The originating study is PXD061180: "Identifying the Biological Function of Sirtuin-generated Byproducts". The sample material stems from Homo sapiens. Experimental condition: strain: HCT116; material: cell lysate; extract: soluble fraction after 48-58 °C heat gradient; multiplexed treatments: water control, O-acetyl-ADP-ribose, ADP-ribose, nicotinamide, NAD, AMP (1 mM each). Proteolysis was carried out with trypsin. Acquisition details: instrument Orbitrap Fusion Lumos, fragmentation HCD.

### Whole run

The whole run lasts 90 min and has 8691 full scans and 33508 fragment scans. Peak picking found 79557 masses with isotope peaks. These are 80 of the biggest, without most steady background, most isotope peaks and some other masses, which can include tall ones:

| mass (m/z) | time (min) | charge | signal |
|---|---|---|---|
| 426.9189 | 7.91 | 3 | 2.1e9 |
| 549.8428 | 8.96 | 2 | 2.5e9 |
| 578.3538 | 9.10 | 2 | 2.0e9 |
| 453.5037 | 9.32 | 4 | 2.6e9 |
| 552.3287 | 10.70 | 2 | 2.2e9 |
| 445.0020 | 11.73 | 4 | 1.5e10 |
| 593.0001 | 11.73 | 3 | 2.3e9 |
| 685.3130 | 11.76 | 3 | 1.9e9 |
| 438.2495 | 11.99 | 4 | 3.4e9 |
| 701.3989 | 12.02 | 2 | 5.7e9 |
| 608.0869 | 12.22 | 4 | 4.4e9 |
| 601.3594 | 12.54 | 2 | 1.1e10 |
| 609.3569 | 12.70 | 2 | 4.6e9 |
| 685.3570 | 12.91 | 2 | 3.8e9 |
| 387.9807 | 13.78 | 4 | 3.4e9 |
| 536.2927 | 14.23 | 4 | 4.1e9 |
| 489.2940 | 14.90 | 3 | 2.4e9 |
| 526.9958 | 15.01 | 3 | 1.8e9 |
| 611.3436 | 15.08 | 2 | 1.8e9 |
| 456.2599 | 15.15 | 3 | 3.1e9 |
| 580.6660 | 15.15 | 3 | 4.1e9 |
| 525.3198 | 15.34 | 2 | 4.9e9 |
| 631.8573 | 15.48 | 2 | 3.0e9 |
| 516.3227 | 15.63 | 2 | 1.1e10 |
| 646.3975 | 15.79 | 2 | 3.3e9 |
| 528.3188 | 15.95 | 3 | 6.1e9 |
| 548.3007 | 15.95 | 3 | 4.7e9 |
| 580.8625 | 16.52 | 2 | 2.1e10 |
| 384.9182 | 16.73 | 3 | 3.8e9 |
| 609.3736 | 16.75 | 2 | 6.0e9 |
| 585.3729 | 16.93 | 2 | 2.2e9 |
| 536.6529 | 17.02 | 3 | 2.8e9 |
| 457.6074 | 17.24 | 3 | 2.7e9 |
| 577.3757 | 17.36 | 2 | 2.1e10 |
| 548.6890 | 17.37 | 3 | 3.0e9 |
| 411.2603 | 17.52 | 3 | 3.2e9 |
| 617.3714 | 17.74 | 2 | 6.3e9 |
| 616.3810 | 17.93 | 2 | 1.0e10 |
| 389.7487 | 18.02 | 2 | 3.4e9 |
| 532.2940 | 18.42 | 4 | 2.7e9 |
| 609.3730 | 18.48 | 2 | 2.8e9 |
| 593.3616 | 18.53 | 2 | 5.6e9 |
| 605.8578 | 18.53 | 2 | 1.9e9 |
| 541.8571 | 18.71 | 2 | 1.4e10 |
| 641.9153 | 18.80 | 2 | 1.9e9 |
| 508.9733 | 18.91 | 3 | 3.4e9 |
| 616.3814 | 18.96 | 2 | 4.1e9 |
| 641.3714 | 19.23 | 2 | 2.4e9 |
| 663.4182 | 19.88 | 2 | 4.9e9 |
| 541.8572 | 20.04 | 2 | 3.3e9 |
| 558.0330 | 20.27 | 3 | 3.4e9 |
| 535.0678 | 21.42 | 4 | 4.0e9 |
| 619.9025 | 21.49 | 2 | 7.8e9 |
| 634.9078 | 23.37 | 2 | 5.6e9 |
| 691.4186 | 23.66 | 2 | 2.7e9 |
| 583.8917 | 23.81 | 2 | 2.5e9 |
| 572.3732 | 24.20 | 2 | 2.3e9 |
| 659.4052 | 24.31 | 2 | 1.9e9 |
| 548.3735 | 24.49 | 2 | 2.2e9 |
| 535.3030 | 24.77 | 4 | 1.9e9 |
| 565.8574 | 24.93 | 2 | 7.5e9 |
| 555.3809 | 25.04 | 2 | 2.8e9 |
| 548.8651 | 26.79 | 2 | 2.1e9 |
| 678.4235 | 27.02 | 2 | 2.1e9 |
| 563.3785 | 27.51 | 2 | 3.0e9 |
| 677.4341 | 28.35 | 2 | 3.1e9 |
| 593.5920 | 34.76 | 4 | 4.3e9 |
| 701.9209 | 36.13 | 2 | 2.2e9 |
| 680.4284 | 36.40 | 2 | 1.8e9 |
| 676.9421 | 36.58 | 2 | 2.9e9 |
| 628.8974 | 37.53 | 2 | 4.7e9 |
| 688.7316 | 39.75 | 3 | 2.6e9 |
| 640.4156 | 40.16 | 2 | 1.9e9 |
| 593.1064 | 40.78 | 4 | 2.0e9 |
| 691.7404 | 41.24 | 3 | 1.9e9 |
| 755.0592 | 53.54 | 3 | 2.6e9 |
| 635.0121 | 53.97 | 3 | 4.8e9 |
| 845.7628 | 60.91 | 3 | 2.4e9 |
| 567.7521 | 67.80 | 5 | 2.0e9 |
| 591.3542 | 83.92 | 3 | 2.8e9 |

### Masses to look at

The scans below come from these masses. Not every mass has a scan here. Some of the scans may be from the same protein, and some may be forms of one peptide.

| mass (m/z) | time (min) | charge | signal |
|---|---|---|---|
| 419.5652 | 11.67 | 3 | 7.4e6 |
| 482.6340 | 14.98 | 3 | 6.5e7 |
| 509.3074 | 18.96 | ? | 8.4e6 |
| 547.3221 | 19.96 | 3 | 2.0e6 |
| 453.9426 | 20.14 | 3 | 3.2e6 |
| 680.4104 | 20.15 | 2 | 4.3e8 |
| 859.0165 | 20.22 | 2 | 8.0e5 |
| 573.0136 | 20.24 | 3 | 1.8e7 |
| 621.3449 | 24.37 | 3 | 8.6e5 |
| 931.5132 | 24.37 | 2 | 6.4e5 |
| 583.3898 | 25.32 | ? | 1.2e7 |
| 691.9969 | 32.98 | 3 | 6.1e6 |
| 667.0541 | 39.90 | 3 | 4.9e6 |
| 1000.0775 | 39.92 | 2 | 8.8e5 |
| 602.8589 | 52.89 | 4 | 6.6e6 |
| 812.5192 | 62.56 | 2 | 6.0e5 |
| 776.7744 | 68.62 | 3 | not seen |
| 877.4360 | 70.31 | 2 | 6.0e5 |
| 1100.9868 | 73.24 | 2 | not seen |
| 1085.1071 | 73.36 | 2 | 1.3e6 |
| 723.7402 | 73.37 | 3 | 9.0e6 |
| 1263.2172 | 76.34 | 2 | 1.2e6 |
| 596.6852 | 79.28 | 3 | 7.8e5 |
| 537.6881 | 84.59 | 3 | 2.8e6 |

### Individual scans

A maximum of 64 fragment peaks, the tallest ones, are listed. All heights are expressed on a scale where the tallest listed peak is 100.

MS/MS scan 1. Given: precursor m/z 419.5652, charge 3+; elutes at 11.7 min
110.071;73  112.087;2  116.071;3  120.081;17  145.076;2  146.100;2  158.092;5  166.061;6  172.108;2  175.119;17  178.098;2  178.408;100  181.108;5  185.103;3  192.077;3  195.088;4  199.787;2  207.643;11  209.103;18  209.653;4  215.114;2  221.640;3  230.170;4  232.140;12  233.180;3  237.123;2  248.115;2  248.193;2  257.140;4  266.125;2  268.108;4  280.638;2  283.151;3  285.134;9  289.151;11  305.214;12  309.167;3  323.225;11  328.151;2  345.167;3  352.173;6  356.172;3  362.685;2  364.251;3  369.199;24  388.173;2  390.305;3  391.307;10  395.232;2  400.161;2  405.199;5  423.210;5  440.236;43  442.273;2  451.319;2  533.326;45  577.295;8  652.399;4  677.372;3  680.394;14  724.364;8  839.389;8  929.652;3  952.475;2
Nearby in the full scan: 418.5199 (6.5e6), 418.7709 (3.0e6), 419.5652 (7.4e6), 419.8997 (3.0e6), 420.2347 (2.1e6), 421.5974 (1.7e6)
Possible identities:
* (+304.21)-LDFHAHGR | 0.99
Assignments:
| m/z | ion |
|---|---|
| 175.119 | y1 |
| 232.140 | y2 |
| 369.199 | y3 |
| 185.103 | y3++ |
| 440.236 | y4 |
| 577.295 | y5 |
| 289.151 | y5++ |
| 724.364 | y6 |
| 362.685 | y6++ |
| 839.389 | y7 |
| 533.326 | b2 |
| 680.394 | b3 |
| 158.092 | y1-NH3 |
| 215.114 | y2-NH3 |
| 352.173 | y3-NH3 |
| 423.210 | y4-NH3 |
| 280.638 | y5-NH3++ |
| 390.305 | a1 |
| 652.399 | a3 |
| 181.108 | HA-CO internal |
| 195.088 | HG internal |
| 209.103 | HA internal |
| 257.140 | FH-CO internal |
| 266.125 | AHG internal |
| 285.134 | FH internal |
| 356.172 | FHA internal |
| 400.161 | DFH internal |
| 110.071 | H immonium |
| 112.087 | R-NH3 immonium |
| 120.081 | F immonium |
| 305.214 | whole tag |

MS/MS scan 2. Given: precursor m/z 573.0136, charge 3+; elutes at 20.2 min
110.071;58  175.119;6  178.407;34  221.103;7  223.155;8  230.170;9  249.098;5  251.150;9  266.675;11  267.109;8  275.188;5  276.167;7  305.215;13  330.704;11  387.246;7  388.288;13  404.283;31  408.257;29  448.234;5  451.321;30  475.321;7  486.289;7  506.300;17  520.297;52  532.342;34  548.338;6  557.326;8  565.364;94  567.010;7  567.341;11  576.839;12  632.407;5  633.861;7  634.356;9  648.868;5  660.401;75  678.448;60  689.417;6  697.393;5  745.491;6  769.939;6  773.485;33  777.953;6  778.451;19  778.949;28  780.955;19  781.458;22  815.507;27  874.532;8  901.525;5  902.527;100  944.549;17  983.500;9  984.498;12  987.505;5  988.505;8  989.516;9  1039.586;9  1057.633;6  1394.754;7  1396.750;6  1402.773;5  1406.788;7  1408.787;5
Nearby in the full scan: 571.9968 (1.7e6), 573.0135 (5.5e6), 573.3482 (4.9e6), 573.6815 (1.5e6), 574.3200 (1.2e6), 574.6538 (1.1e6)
Possible identities:
* (+304.21)-VQQIEHLNK(+304.21) | 0.99
Assignments:
| m/z | ion |
|---|---|
| 451.321 | y1 |
| 565.364 | y2 |
| 678.448 | y3 |
| 815.507 | y4 |
| 408.257 | y4++ |
| 944.549 | y5 |
| 1057.633 | y6 |
| 404.283 | b1 |
| 532.342 | b2 |
| 660.401 | b3 |
| 773.485 | b4 |
| 902.527 | b5 |
| 1039.586 | b6 |
| 520.297 | b6++ |
| 576.839 | b7++ |
| 633.861 | b8++ |
| 548.338 | y2-NH3 |
| 648.868 | y8-NH3++ |
| 632.407 | a3 |
| 745.491 | a4 |
| 874.532 | a5 |
| 567.010 | precursor-H2O+++ |
| 567.341 | precursor-NH3+++ |
| 223.155 | HL-CO internal |
| 249.098 | EH-H2O internal |
| 251.150 | HL internal |
| 267.109 | EH internal |
| 110.071 | H immonium |
| 305.215 | whole tag |

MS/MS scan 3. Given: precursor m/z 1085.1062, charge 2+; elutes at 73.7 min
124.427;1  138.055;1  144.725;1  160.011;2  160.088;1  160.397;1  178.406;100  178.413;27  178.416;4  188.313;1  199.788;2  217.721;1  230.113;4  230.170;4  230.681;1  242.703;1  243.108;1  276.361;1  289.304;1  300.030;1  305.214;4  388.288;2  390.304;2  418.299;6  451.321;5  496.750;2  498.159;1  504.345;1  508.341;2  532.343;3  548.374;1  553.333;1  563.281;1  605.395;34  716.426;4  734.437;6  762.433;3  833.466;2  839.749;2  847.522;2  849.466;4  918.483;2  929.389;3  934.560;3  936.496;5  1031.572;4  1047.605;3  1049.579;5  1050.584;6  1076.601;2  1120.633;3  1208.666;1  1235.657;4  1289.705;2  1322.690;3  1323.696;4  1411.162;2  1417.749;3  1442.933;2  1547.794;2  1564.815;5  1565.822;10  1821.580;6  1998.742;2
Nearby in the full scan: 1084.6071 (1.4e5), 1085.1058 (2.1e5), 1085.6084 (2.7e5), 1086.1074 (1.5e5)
Possible identities:
* (+304.21)-INTESSLWSLEPGK(+304.21) | 0.99
Assignments:
| m/z | ion |
|---|---|
| 451.321 | y1 |
| 508.341 | y2 |
| 605.395 | y3 |
| 734.437 | y4 |
| 847.522 | y5 |
| 934.560 | y6 |
| 1120.633 | y7 |
| 418.299 | b1 |
| 532.343 | b2 |
| 762.433 | b4 |
| 849.466 | b5 |
| 936.496 | b6 |
| 1049.579 | b7 |
| 1235.657 | b8 |
| 1322.690 | b9 |
| 1564.815 | b11 |
| 716.426 | y4-H2O |
| 918.483 | b6-H2O |
| 1031.572 | b7-H2O |
| 1547.794 | b11-NH3 |
| 390.304 | a1 |
| 504.345 | a2 |
| 1076.601 | precursor-NH3++ |
| 305.214 | whole tag |
| 1050.584 | b7 M+1 |
| 1323.696 | b9 M+1 |

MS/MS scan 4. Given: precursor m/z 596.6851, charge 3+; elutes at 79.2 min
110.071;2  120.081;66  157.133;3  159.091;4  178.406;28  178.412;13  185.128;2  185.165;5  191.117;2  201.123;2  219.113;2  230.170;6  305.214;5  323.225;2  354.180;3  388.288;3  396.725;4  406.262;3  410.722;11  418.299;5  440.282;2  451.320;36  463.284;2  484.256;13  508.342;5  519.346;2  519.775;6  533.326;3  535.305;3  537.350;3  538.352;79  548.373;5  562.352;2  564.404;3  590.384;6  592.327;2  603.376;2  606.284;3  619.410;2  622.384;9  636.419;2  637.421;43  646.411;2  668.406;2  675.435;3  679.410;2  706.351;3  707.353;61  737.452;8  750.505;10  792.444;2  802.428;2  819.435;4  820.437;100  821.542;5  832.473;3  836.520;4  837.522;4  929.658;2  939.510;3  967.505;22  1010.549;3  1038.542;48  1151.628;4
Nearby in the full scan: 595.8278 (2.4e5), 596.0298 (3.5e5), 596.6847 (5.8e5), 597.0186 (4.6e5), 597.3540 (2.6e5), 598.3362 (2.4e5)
Possible identities:
* (+304.21)-TEGDIFAIVSK(+304.21) | 0.99
Assignments:
| m/z | ion |
|---|---|
| 451.320 | y1 |
| 538.352 | y2 |
| 637.421 | y3 |
| 750.505 | y4 |
| 821.542 | y5 |
| 406.262 | b1 |
| 535.305 | b2 |
| 592.327 | b3 |
| 707.353 | b4 |
| 820.437 | b5 |
| 967.505 | b6 |
| 1038.542 | b7 |
| 1151.628 | b8 |
| 619.410 | y3-H2O |
| 802.428 | b5-H2O |
| 792.444 | a5 |
| 939.510 | a6 |
| 1010.549 | a7 |
| 157.133 | AI-CO internal |
| 185.128 | AI internal |
| 191.117 | FA-CO internal |
| 219.113 | FA internal |
| 120.081 | F immonium |
| 305.214 | whole tag |

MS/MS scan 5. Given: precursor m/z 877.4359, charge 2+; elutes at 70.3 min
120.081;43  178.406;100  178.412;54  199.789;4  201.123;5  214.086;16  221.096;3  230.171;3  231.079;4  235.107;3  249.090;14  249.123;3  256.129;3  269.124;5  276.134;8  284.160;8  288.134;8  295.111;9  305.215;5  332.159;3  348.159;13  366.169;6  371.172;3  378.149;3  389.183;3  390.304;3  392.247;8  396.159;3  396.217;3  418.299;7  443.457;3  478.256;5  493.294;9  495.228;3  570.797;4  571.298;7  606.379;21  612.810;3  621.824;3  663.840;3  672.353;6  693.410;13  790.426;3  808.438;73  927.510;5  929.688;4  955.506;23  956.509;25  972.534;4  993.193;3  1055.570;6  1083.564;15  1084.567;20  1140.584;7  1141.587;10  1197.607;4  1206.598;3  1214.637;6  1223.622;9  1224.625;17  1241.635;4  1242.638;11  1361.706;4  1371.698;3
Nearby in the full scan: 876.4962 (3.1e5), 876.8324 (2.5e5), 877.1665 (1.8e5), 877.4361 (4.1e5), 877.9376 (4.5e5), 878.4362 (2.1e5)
Possible identities:
* (+304.21)-STLSDFQGTFM(+15.99)TV | 0.99
Assignments:
| m/z | ion |
|---|---|
| 366.169 | y3 |
| 392.247 | b1 |
| 493.294 | b2 |
| 606.379 | b3 |
| 693.410 | b4 |
| 808.438 | b5 |
| 955.506 | b6 |
| 1083.564 | b7 |
| 1140.584 | b8 |
| 1241.635 | b9 |
| 201.123 | y2-H2O |
| 348.159 | y3-H2O |
| 495.228 | y4-H2O |
| 790.426 | b5-H2O |
| 1223.622 | b9-H2O |
| 927.510 | a6 |
| 1055.570 | a7 |
| 221.096 | M(+15.99)T-CO internal |
| 231.079 | M(+15.99)T-H2O internal |
| 249.090 | M(+15.99)T internal |
| 249.123 | TF internal |
| 276.134 | FQ internal |
| 295.111 | FM(+15.99) internal |
| 378.149 | TFM(+15.99)-H2O internal |
| 396.159 | TFM(+15.99) internal |
| 120.081 | F immonium |
| 305.215 | whole tag |
| 956.509 | b6 M+1 |
| 1084.567 | b7 M+1 |

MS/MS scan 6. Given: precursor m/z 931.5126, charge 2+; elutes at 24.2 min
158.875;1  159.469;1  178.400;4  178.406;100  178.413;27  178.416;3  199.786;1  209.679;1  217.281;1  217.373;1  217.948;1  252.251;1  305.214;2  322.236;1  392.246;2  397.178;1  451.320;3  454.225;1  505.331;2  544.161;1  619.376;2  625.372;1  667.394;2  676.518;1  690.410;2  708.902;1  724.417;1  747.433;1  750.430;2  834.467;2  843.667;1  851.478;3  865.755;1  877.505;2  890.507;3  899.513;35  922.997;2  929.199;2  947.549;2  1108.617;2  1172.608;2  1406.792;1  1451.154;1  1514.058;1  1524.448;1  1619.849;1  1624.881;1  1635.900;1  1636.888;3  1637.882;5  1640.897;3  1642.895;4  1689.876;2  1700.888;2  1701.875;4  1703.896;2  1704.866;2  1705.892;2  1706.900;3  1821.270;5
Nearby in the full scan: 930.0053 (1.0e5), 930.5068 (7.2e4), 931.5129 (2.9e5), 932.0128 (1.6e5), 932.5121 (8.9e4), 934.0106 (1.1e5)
Possible identities:
* (+304.21)-SLNAGSLTM(+15.99)SEK(+304.21) | 0.90
Assignments:
| m/z | ion |
|---|---|
| 451.320 | y1 |
| 667.394 | y3 |
| 1172.608 | y8 |
| 392.246 | b1 |
| 505.331 | b2 |
| 619.376 | b3 |
| 690.410 | b4 |
| 747.433 | b5 |
| 834.467 | b6 |
| 947.549 | b7 |
| 750.430 | y4-CH4SO |
| 851.478 | y5-CH4SO |
| 1108.617 | y8-CH4SO |
| 899.513 | precursor-CH4SO++ |
| 922.997 | precursor-NH3++ |
| 305.214 | whole tag |

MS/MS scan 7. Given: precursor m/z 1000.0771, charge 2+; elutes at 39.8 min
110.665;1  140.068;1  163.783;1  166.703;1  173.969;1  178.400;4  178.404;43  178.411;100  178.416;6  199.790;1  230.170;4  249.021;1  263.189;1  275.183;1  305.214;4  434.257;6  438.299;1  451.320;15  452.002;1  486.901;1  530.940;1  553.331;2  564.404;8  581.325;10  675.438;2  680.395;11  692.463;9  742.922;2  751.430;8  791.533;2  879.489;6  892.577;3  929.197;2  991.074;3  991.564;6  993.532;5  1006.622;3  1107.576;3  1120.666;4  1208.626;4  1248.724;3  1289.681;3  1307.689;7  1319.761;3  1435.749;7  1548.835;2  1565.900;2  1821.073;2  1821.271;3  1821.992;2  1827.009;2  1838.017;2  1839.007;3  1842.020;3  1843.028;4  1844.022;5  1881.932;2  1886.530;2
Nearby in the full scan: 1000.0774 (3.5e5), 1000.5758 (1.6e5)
Possible identities:
* (+304.21)-EFVAQNNTVQIK(+304.21) | 0.99
Assignments:
| m/z | ion |
|---|---|
| 451.320 | y1 |
| 564.404 | y2 |
| 692.463 | y3 |
| 791.533 | y4 |
| 892.577 | y5 |
| 1006.622 | y6 |
| 1120.666 | y7 |
| 1248.724 | y8 |
| 1319.761 | y9 |
| 1565.900 | y11 |
| 434.257 | b1 |
| 581.325 | b2 |
| 680.395 | b3 |
| 751.430 | b4 |
| 879.489 | b5 |
| 993.532 | b6 |
| 1107.576 | b7 |
| 1208.626 | b8 |
| 1307.689 | b9 |
| 1435.749 | b10 |
| 1548.835 | b11 |
| 675.438 | y3-NH3 |
| 1289.681 | b9-H2O |
| 553.331 | a2 |
| 991.074 | precursor-H2O++ |
| 991.564 | precursor-NH3++ |
| 305.214 | whole tag |

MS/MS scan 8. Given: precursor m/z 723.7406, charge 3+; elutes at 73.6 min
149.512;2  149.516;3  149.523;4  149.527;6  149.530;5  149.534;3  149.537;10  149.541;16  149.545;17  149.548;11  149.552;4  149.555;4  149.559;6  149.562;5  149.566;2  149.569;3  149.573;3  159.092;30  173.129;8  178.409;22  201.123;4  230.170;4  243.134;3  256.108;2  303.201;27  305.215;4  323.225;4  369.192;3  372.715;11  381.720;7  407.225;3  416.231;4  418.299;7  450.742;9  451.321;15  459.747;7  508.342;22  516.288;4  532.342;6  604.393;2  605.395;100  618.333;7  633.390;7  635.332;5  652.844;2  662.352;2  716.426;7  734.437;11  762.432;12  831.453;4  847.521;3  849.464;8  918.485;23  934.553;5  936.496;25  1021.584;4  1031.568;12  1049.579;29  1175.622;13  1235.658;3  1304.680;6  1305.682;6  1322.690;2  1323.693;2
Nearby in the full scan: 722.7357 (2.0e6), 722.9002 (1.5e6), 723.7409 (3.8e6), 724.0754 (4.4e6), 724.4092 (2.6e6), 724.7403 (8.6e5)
Same neutral mass as scan 3, in a different charge state and at about the same time. Recurring here: scan 3's b8, b9, y1, y2, y3, y4, y5 and y6.
Possible identities:
* (+304.21)-INTESSLWSLEPGK(+304.21) | 0.99
Assignments:
| m/z | ion |
|---|---|
| 451.321 | y1 |
| 508.342 | y2 |
| 605.395 | y3 |
| 303.201 | y3++ |
| 734.437 | y4 |
| 847.521 | y5 |
| 934.553 | y6 |
| 418.299 | b1 |
| 532.342 | b2 |
| 633.390 | b3 |
| 762.432 | b4 |
| 849.464 | b5 |
| 936.496 | b6 |
| 1049.579 | b7 |
| 1235.658 | b8 |
| 1322.690 | b9 |
| 716.426 | y4-H2O |
| 831.453 | b5-H2O |
| 918.485 | b6-H2O |
| 1031.568 | b7-H2O |
| 1304.680 | b9-H2O |
| 1021.584 | a7 |
| 173.129 | SL-CO internal |
| 201.123 | SL internal |
| 243.134 | LE internal |
| 159.092 | W immonium |
| 305.215 | whole tag |
| 1305.682 | b9-H2O M+1 |
| 1323.693 | b9 M+1 |

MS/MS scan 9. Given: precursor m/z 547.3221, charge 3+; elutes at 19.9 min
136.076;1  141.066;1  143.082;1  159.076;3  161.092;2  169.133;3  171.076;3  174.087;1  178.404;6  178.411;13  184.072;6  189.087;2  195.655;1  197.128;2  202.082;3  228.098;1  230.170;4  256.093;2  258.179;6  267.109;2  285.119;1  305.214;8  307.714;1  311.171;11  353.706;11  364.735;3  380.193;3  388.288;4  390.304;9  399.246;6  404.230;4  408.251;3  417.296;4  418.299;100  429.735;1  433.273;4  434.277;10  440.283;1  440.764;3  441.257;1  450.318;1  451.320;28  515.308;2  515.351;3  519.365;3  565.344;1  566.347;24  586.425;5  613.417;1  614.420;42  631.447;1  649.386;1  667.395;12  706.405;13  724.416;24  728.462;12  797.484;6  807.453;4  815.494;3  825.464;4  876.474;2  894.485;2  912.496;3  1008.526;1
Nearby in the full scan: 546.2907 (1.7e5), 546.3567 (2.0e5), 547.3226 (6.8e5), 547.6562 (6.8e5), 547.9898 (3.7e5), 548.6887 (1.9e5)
Possible identities:
* (+304.21)-IPVNSTGTDK(+304.21) | 0.99
Assignments:
| m/z | ion |
|---|---|
| 451.320 | y1 |
| 566.347 | y2 |
| 667.395 | y3 |
| 724.416 | y4 |
| 825.464 | y5 |
| 912.496 | y6 |
| 418.299 | b1 |
| 515.351 | b2 |
| 614.420 | b3 |
| 728.462 | b4 |
| 815.494 | b5 |
| 649.386 | y3-H2O |
| 706.405 | y4-H2O |
| 353.706 | y4-H2O++ |
| 807.453 | y5-H2O |
| 404.230 | y5-H2O++ |
| 894.485 | y6-H2O |
| 1008.526 | y7-H2O |
| 797.484 | b5-H2O |
| 390.304 | a1 |
| 586.425 | a3 |
| 141.066 | TG-H2O internal |
| 159.076 | TG internal |
| 161.092 | ST-CO internal |
| 169.133 | PV-CO internal |
| 171.076 | ST-H2O internal |
| 174.087 | NS-CO internal |
| 184.072 | NS-H2O internal |
| 189.087 | ST internal |
| 197.128 | PV internal |
| 202.082 | NS internal |
| 311.171 | PVN internal |
| 305.214 | whole tag |

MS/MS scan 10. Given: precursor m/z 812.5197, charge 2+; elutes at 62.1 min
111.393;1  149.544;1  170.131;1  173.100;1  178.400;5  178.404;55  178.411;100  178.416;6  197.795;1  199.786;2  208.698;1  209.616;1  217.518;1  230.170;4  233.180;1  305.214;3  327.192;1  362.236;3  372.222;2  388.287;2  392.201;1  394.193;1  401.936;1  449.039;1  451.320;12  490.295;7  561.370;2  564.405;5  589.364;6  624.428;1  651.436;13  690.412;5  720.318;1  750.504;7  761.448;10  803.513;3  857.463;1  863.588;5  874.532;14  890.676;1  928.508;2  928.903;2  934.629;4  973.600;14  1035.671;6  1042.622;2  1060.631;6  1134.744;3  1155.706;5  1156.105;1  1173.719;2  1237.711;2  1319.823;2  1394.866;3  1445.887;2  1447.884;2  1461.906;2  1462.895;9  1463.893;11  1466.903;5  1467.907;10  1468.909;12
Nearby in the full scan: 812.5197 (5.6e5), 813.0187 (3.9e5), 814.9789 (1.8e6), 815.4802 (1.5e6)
Possible identities:
* (+304.21)-GQVTALVSLK(+304.21) | 0.99
Assignments:
| m/z | ion |
|---|---|
| 451.320 | y1 |
| 564.405 | y2 |
| 651.436 | y3 |
| 750.504 | y4 |
| 863.588 | y5 |
| 934.629 | y6 |
| 1035.671 | y7 |
| 1134.744 | y8 |
| 362.236 | b1 |
| 490.295 | b2 |
| 589.364 | b3 |
| 690.412 | b4 |
| 761.448 | b5 |
| 874.532 | b6 |
| 973.600 | b7 |
| 1060.631 | b8 |
| 1173.719 | b9 |
| 1042.622 | b8-H2O |
| 1155.706 | b9-H2O |
| 561.370 | a3 |
| 803.513 | precursor-H2O++ |
| 305.214 | whole tag |

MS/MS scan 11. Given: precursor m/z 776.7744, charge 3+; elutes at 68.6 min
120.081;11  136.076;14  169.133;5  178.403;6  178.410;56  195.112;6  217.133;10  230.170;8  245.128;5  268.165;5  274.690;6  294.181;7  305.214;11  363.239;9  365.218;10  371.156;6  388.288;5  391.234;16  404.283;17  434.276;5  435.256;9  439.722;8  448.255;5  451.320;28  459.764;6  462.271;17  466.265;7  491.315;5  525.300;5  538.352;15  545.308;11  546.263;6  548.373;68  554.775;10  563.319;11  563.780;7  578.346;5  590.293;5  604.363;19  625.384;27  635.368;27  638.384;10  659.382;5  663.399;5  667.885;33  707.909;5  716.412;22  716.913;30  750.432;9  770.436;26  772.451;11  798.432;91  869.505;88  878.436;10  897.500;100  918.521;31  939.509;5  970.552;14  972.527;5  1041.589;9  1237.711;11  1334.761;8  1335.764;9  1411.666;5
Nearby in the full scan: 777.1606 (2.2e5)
Possible identities:
* (+304.21)-VSSGYVPPPVATPFSSK(+304.21) | 0.99
Assignments:
| m/z | ion |
|---|---|
| 451.320 | y1 |
| 538.352 | y2 |
| 625.384 | y3 |
| 772.451 | y4 |
| 869.505 | y5 |
| 435.256 | y5++ |
| 970.552 | y6 |
| 1041.589 | y7 |
| 1237.711 | y9 |
| 1334.761 | y10 |
| 667.885 | y10++ |
| 716.412 | y11++ |
| 404.283 | b1 |
| 491.315 | b2 |
| 578.346 | b3 |
| 635.368 | b4 |
| 798.432 | b5 |
| 897.500 | b6 |
| 770.436 | a5 |
| 195.112 | PP internal |
| 217.133 | PF-CO internal |
| 245.128 | PF internal |
| 268.165 | PVA internal |
| 294.181 | VPP internal |
| 365.218 | PPVA internal |
| 391.234 | VPPP internal |
| 462.271 | PPPVA internal |
| 466.265 | PPVAT internal |
| 563.319 | PPPVAT internal |
| 120.081 | F immonium |
| 136.076 | Y immonium |
| 305.214 | whole tag |
| 716.913 | y11++ M+1 |
| 1335.764 | y10 M+1 |

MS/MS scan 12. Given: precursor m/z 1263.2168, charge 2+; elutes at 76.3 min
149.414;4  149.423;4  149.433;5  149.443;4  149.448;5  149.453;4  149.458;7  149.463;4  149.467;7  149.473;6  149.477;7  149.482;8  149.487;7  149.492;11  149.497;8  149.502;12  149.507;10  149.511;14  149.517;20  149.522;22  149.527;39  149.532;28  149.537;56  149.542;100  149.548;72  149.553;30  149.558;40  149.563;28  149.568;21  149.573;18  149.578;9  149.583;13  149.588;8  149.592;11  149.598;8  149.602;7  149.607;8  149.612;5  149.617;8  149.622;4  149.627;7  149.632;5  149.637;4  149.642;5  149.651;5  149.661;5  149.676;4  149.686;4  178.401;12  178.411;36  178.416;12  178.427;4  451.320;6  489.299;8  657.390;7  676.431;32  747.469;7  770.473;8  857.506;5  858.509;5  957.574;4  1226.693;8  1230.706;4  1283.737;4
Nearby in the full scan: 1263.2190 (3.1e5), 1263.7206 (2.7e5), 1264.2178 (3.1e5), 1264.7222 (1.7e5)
Possible identities:
* (+304.21)-PSPAISVSVSAPAFYAPQK(+304.21) | 0.80
Assignments:
| m/z | ion |
|---|---|
| 451.320 | y1 |
| 676.431 | y3 |
| 747.469 | y4 |
| 489.299 | b2 |
| 657.390 | b4 |
| 770.473 | b5 |
| 857.506 | b6 |
| 858.509 | b6 M+1 |

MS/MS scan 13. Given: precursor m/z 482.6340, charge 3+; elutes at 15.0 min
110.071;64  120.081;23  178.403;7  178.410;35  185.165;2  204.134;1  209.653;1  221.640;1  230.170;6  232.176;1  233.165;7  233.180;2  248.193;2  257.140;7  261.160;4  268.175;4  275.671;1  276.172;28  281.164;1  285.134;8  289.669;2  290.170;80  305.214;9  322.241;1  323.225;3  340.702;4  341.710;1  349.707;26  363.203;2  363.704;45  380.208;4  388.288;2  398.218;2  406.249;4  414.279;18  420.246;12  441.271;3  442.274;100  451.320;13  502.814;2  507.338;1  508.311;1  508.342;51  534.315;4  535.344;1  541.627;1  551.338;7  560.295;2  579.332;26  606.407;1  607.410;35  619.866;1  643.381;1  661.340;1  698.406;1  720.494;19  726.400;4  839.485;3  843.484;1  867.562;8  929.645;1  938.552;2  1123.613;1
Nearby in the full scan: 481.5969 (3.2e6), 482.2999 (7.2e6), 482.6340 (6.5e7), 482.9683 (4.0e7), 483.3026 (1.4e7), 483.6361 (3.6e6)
Possible identities:
* (+304.21)-HHFLVGK(+304.21) | 0.99
Assignments:
| m/z | ion |
|---|---|
| 451.320 | y1 |
| 508.342 | y2 |
| 607.410 | y3 |
| 720.494 | y4 |
| 867.562 | y5 |
| 502.814 | y6++ |
| 442.274 | b1 |
| 221.640 | b1++ |
| 579.332 | b2 |
| 290.170 | b2++ |
| 726.400 | b3 |
| 363.704 | b3++ |
| 839.485 | b4 |
| 420.246 | b4++ |
| 938.552 | b5 |
| 281.164 | b2-H2O++ |
| 414.279 | a1 |
| 551.338 | a2 |
| 698.406 | a3 |
| 233.165 | FL-CO internal |
| 257.140 | HF-CO internal |
| 261.160 | FL internal |
| 285.134 | HF internal |
| 398.218 | HFL internal |
| 110.071 | H immonium |
| 120.081 | F immonium |
| 305.214 | whole tag |

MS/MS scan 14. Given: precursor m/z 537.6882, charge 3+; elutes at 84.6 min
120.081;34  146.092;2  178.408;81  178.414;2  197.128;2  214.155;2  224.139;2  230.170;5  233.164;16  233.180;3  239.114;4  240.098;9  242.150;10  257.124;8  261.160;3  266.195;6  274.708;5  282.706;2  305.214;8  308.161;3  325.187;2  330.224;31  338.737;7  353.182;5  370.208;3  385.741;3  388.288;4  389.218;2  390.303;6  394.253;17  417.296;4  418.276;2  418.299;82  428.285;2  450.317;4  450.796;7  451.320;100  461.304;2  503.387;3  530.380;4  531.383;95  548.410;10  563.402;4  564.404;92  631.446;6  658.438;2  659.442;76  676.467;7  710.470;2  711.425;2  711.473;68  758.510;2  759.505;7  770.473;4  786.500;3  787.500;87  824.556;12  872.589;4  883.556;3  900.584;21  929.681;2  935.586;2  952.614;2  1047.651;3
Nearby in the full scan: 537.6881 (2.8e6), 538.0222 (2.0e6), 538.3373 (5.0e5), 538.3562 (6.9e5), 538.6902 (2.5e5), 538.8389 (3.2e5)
Possible identities:
* (+304.21)-LLQQLFLK(+304.21) | 0.99
Assignments:
| m/z | ion |
|---|---|
| 451.320 | y1 |
| 564.404 | y2 |
| 282.706 | y2++ |
| 711.473 | y3 |
| 824.556 | y4 |
| 952.614 | y5 |
| 418.299 | b1 |
| 531.383 | b2 |
| 659.442 | b3 |
| 787.500 | b4 |
| 900.584 | b5 |
| 1047.651 | b6 |
| 935.586 | y5-NH3 |
| 770.473 | b4-NH3 |
| 883.556 | b5-NH3 |
| 390.303 | a1 |
| 503.387 | a2 |
| 631.446 | a3 |
| 759.505 | a4 |
| 872.589 | a5 |
| 214.155 | LQ-CO internal |
| 233.164 | LF-CO internal |
| 242.150 | LQ internal |
| 257.124 | QQ internal |
| 261.160 | LF internal |
| 370.208 | LQQ internal |
| 389.218 | QLF internal |
| 120.081 | F immonium |
| 305.214 | whole tag |

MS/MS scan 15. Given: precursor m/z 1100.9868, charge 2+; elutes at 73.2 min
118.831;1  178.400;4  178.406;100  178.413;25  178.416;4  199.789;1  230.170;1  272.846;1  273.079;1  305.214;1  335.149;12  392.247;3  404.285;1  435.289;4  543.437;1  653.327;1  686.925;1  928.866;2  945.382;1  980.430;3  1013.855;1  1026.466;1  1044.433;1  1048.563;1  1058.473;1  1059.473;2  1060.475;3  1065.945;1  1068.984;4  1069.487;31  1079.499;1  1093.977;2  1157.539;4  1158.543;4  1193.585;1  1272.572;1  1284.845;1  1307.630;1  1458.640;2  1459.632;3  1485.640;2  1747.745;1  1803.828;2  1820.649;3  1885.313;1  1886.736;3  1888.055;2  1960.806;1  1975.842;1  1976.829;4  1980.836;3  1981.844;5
Possible identities:
* (+304.21)-SC(+57.02)TM(+15.99)EDVLNFFSDC(+57.02)R | 0.90
Assignments:
| m/z | ion |
|---|---|
| 335.149 | y2 |
| 945.382 | y7 |
| 1058.473 | y8 |
| 1157.539 | y9 |
| 1272.572 | y10 |
| 392.247 | b1 |
| 653.327 | b3 |
| 1044.433 | b6 |
| 980.430 | b6-CH4SO |
| 1079.499 | b7-CH4SO |
| 1068.984 | precursor-CH4SO++ |
| 305.214 | whole tag |
| 1158.543 | y9 M+1 |

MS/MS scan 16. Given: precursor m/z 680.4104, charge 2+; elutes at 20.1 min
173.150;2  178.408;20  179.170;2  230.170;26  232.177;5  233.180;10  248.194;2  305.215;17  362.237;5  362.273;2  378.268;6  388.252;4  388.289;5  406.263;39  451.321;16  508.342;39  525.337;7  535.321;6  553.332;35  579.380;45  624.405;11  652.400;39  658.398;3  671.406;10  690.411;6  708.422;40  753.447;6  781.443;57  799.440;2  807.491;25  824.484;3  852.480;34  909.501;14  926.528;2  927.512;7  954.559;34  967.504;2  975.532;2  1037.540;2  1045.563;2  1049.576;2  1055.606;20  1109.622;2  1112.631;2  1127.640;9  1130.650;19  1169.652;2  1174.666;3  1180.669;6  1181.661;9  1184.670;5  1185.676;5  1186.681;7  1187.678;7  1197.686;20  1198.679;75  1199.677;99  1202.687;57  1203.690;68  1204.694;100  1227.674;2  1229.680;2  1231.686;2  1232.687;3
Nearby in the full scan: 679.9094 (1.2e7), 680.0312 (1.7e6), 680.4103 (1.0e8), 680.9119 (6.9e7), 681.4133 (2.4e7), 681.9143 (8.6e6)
Possible identities:
* (+304.21)-TFVEAGK(+304.21) | 0.99
Assignments:
| m/z | ion |
|---|---|
| 451.321 | y1 |
| 508.342 | y2 |
| 579.380 | y3 |
| 708.422 | y4 |
| 807.491 | y5 |
| 954.559 | y6 |
| 406.263 | b1 |
| 553.332 | b2 |
| 652.400 | b3 |
| 781.443 | b4 |
| 852.480 | b5 |
| 909.501 | b6 |
| 690.411 | y4-H2O |
| 535.321 | b2-H2O |
| 378.268 | a1 |
| 525.337 | a2 |
| 624.405 | a3 |
| 753.447 | a4 |
| 824.484 | a5 |
| 671.406 | precursor-H2O++ |
| 305.215 | whole tag |

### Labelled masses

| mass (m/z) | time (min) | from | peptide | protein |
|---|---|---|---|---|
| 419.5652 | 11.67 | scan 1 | (+304.21)-LDFHAHGR | ADAM10 |
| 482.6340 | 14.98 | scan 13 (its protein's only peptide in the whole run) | (+304.21)-HHFLVGK(+304.21) | C5orf22 (rests on one peptide) |
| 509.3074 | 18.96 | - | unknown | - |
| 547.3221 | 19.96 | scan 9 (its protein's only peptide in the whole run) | (+304.21)-IPVNSTGTDK(+304.21) | MELK (rests on one peptide) |
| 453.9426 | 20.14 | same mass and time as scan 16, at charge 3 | (+304.21)-TFVEAGK(+304.21) | BCCIP (or a close relative) |
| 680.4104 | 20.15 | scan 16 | (+304.21)-TFVEAGK(+304.21) | BCCIP (or a close relative) |
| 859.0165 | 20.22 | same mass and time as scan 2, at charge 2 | (+304.21)-VQQIEHLNK(+304.21) | UGP2 |
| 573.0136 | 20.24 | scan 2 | (+304.21)-VQQIEHLNK(+304.21) | UGP2 |
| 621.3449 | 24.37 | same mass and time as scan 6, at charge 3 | (+304.21)-SLNAGSLTM(+15.99)SEK(+304.21) | UGP2 |
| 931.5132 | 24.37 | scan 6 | (+304.21)-SLNAGSLTM(+15.99)SEK(+304.21) | UGP2 |
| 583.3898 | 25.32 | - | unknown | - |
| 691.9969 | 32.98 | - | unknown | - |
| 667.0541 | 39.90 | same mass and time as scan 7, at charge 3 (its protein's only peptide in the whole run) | (+304.21)-EFVAQNNTVQIK(+304.21) | VAC14 (rests on one peptide) |
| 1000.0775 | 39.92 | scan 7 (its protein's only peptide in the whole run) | (+304.21)-EFVAQNNTVQIK(+304.21) | VAC14 (rests on one peptide) |
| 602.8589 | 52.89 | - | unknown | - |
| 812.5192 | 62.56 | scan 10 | (+304.21)-GQVTALVSLK(+304.21) | BCCIP |
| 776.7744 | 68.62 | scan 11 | (+304.21)-VSSGYVPPPVATPFSSK(+304.21) | ZYX |
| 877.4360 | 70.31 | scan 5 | (+304.21)-STLSDFQGTFM(+15.99)TV | BCCIP |
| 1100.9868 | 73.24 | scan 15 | (+304.21)-SC(+57.02)TM(+15.99)EDVLNFFSDC(+57.02)R | GRSF1 |
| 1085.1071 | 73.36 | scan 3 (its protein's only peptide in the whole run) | (+304.21)-INTESSLWSLEPGK(+304.21) | NUDCD3 (rests on one peptide) |
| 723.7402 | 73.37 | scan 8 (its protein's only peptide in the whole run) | (+304.21)-INTESSLWSLEPGK(+304.21) | NUDCD3 (rests on one peptide) |
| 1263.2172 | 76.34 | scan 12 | (+304.21)-PSPAISVSVSAPAFYAPQK(+304.21) (uncertain) | ZYX, if the peptide is right |
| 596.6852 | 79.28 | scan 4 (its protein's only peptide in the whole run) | (+304.21)-TEGDIFAIVSK(+304.21) | ASCC3 (rests on one peptide) |
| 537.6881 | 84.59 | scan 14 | (+304.21)-LLQQLFLK(+304.21) | BCCIP (or a close relative) |

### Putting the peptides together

- Scans 2 and 6: 2 peptides of UTP--glucose-1-phosphate uridylyltransferase (UGP2, Q16851). These scans cover residues 143-151 and 410-421 of its 508 residues.
- Scans 5, 10, 14 and 16: 4 peptides of Isoform 2 of BRCA2 and CDKN1A-interacting protein (BCCIP, Q9P287-2). These scans cover residues 77-84, 225-231, 288-297 and 305-317 of its 322 residues. 2 of the peptides could also come from a close relative.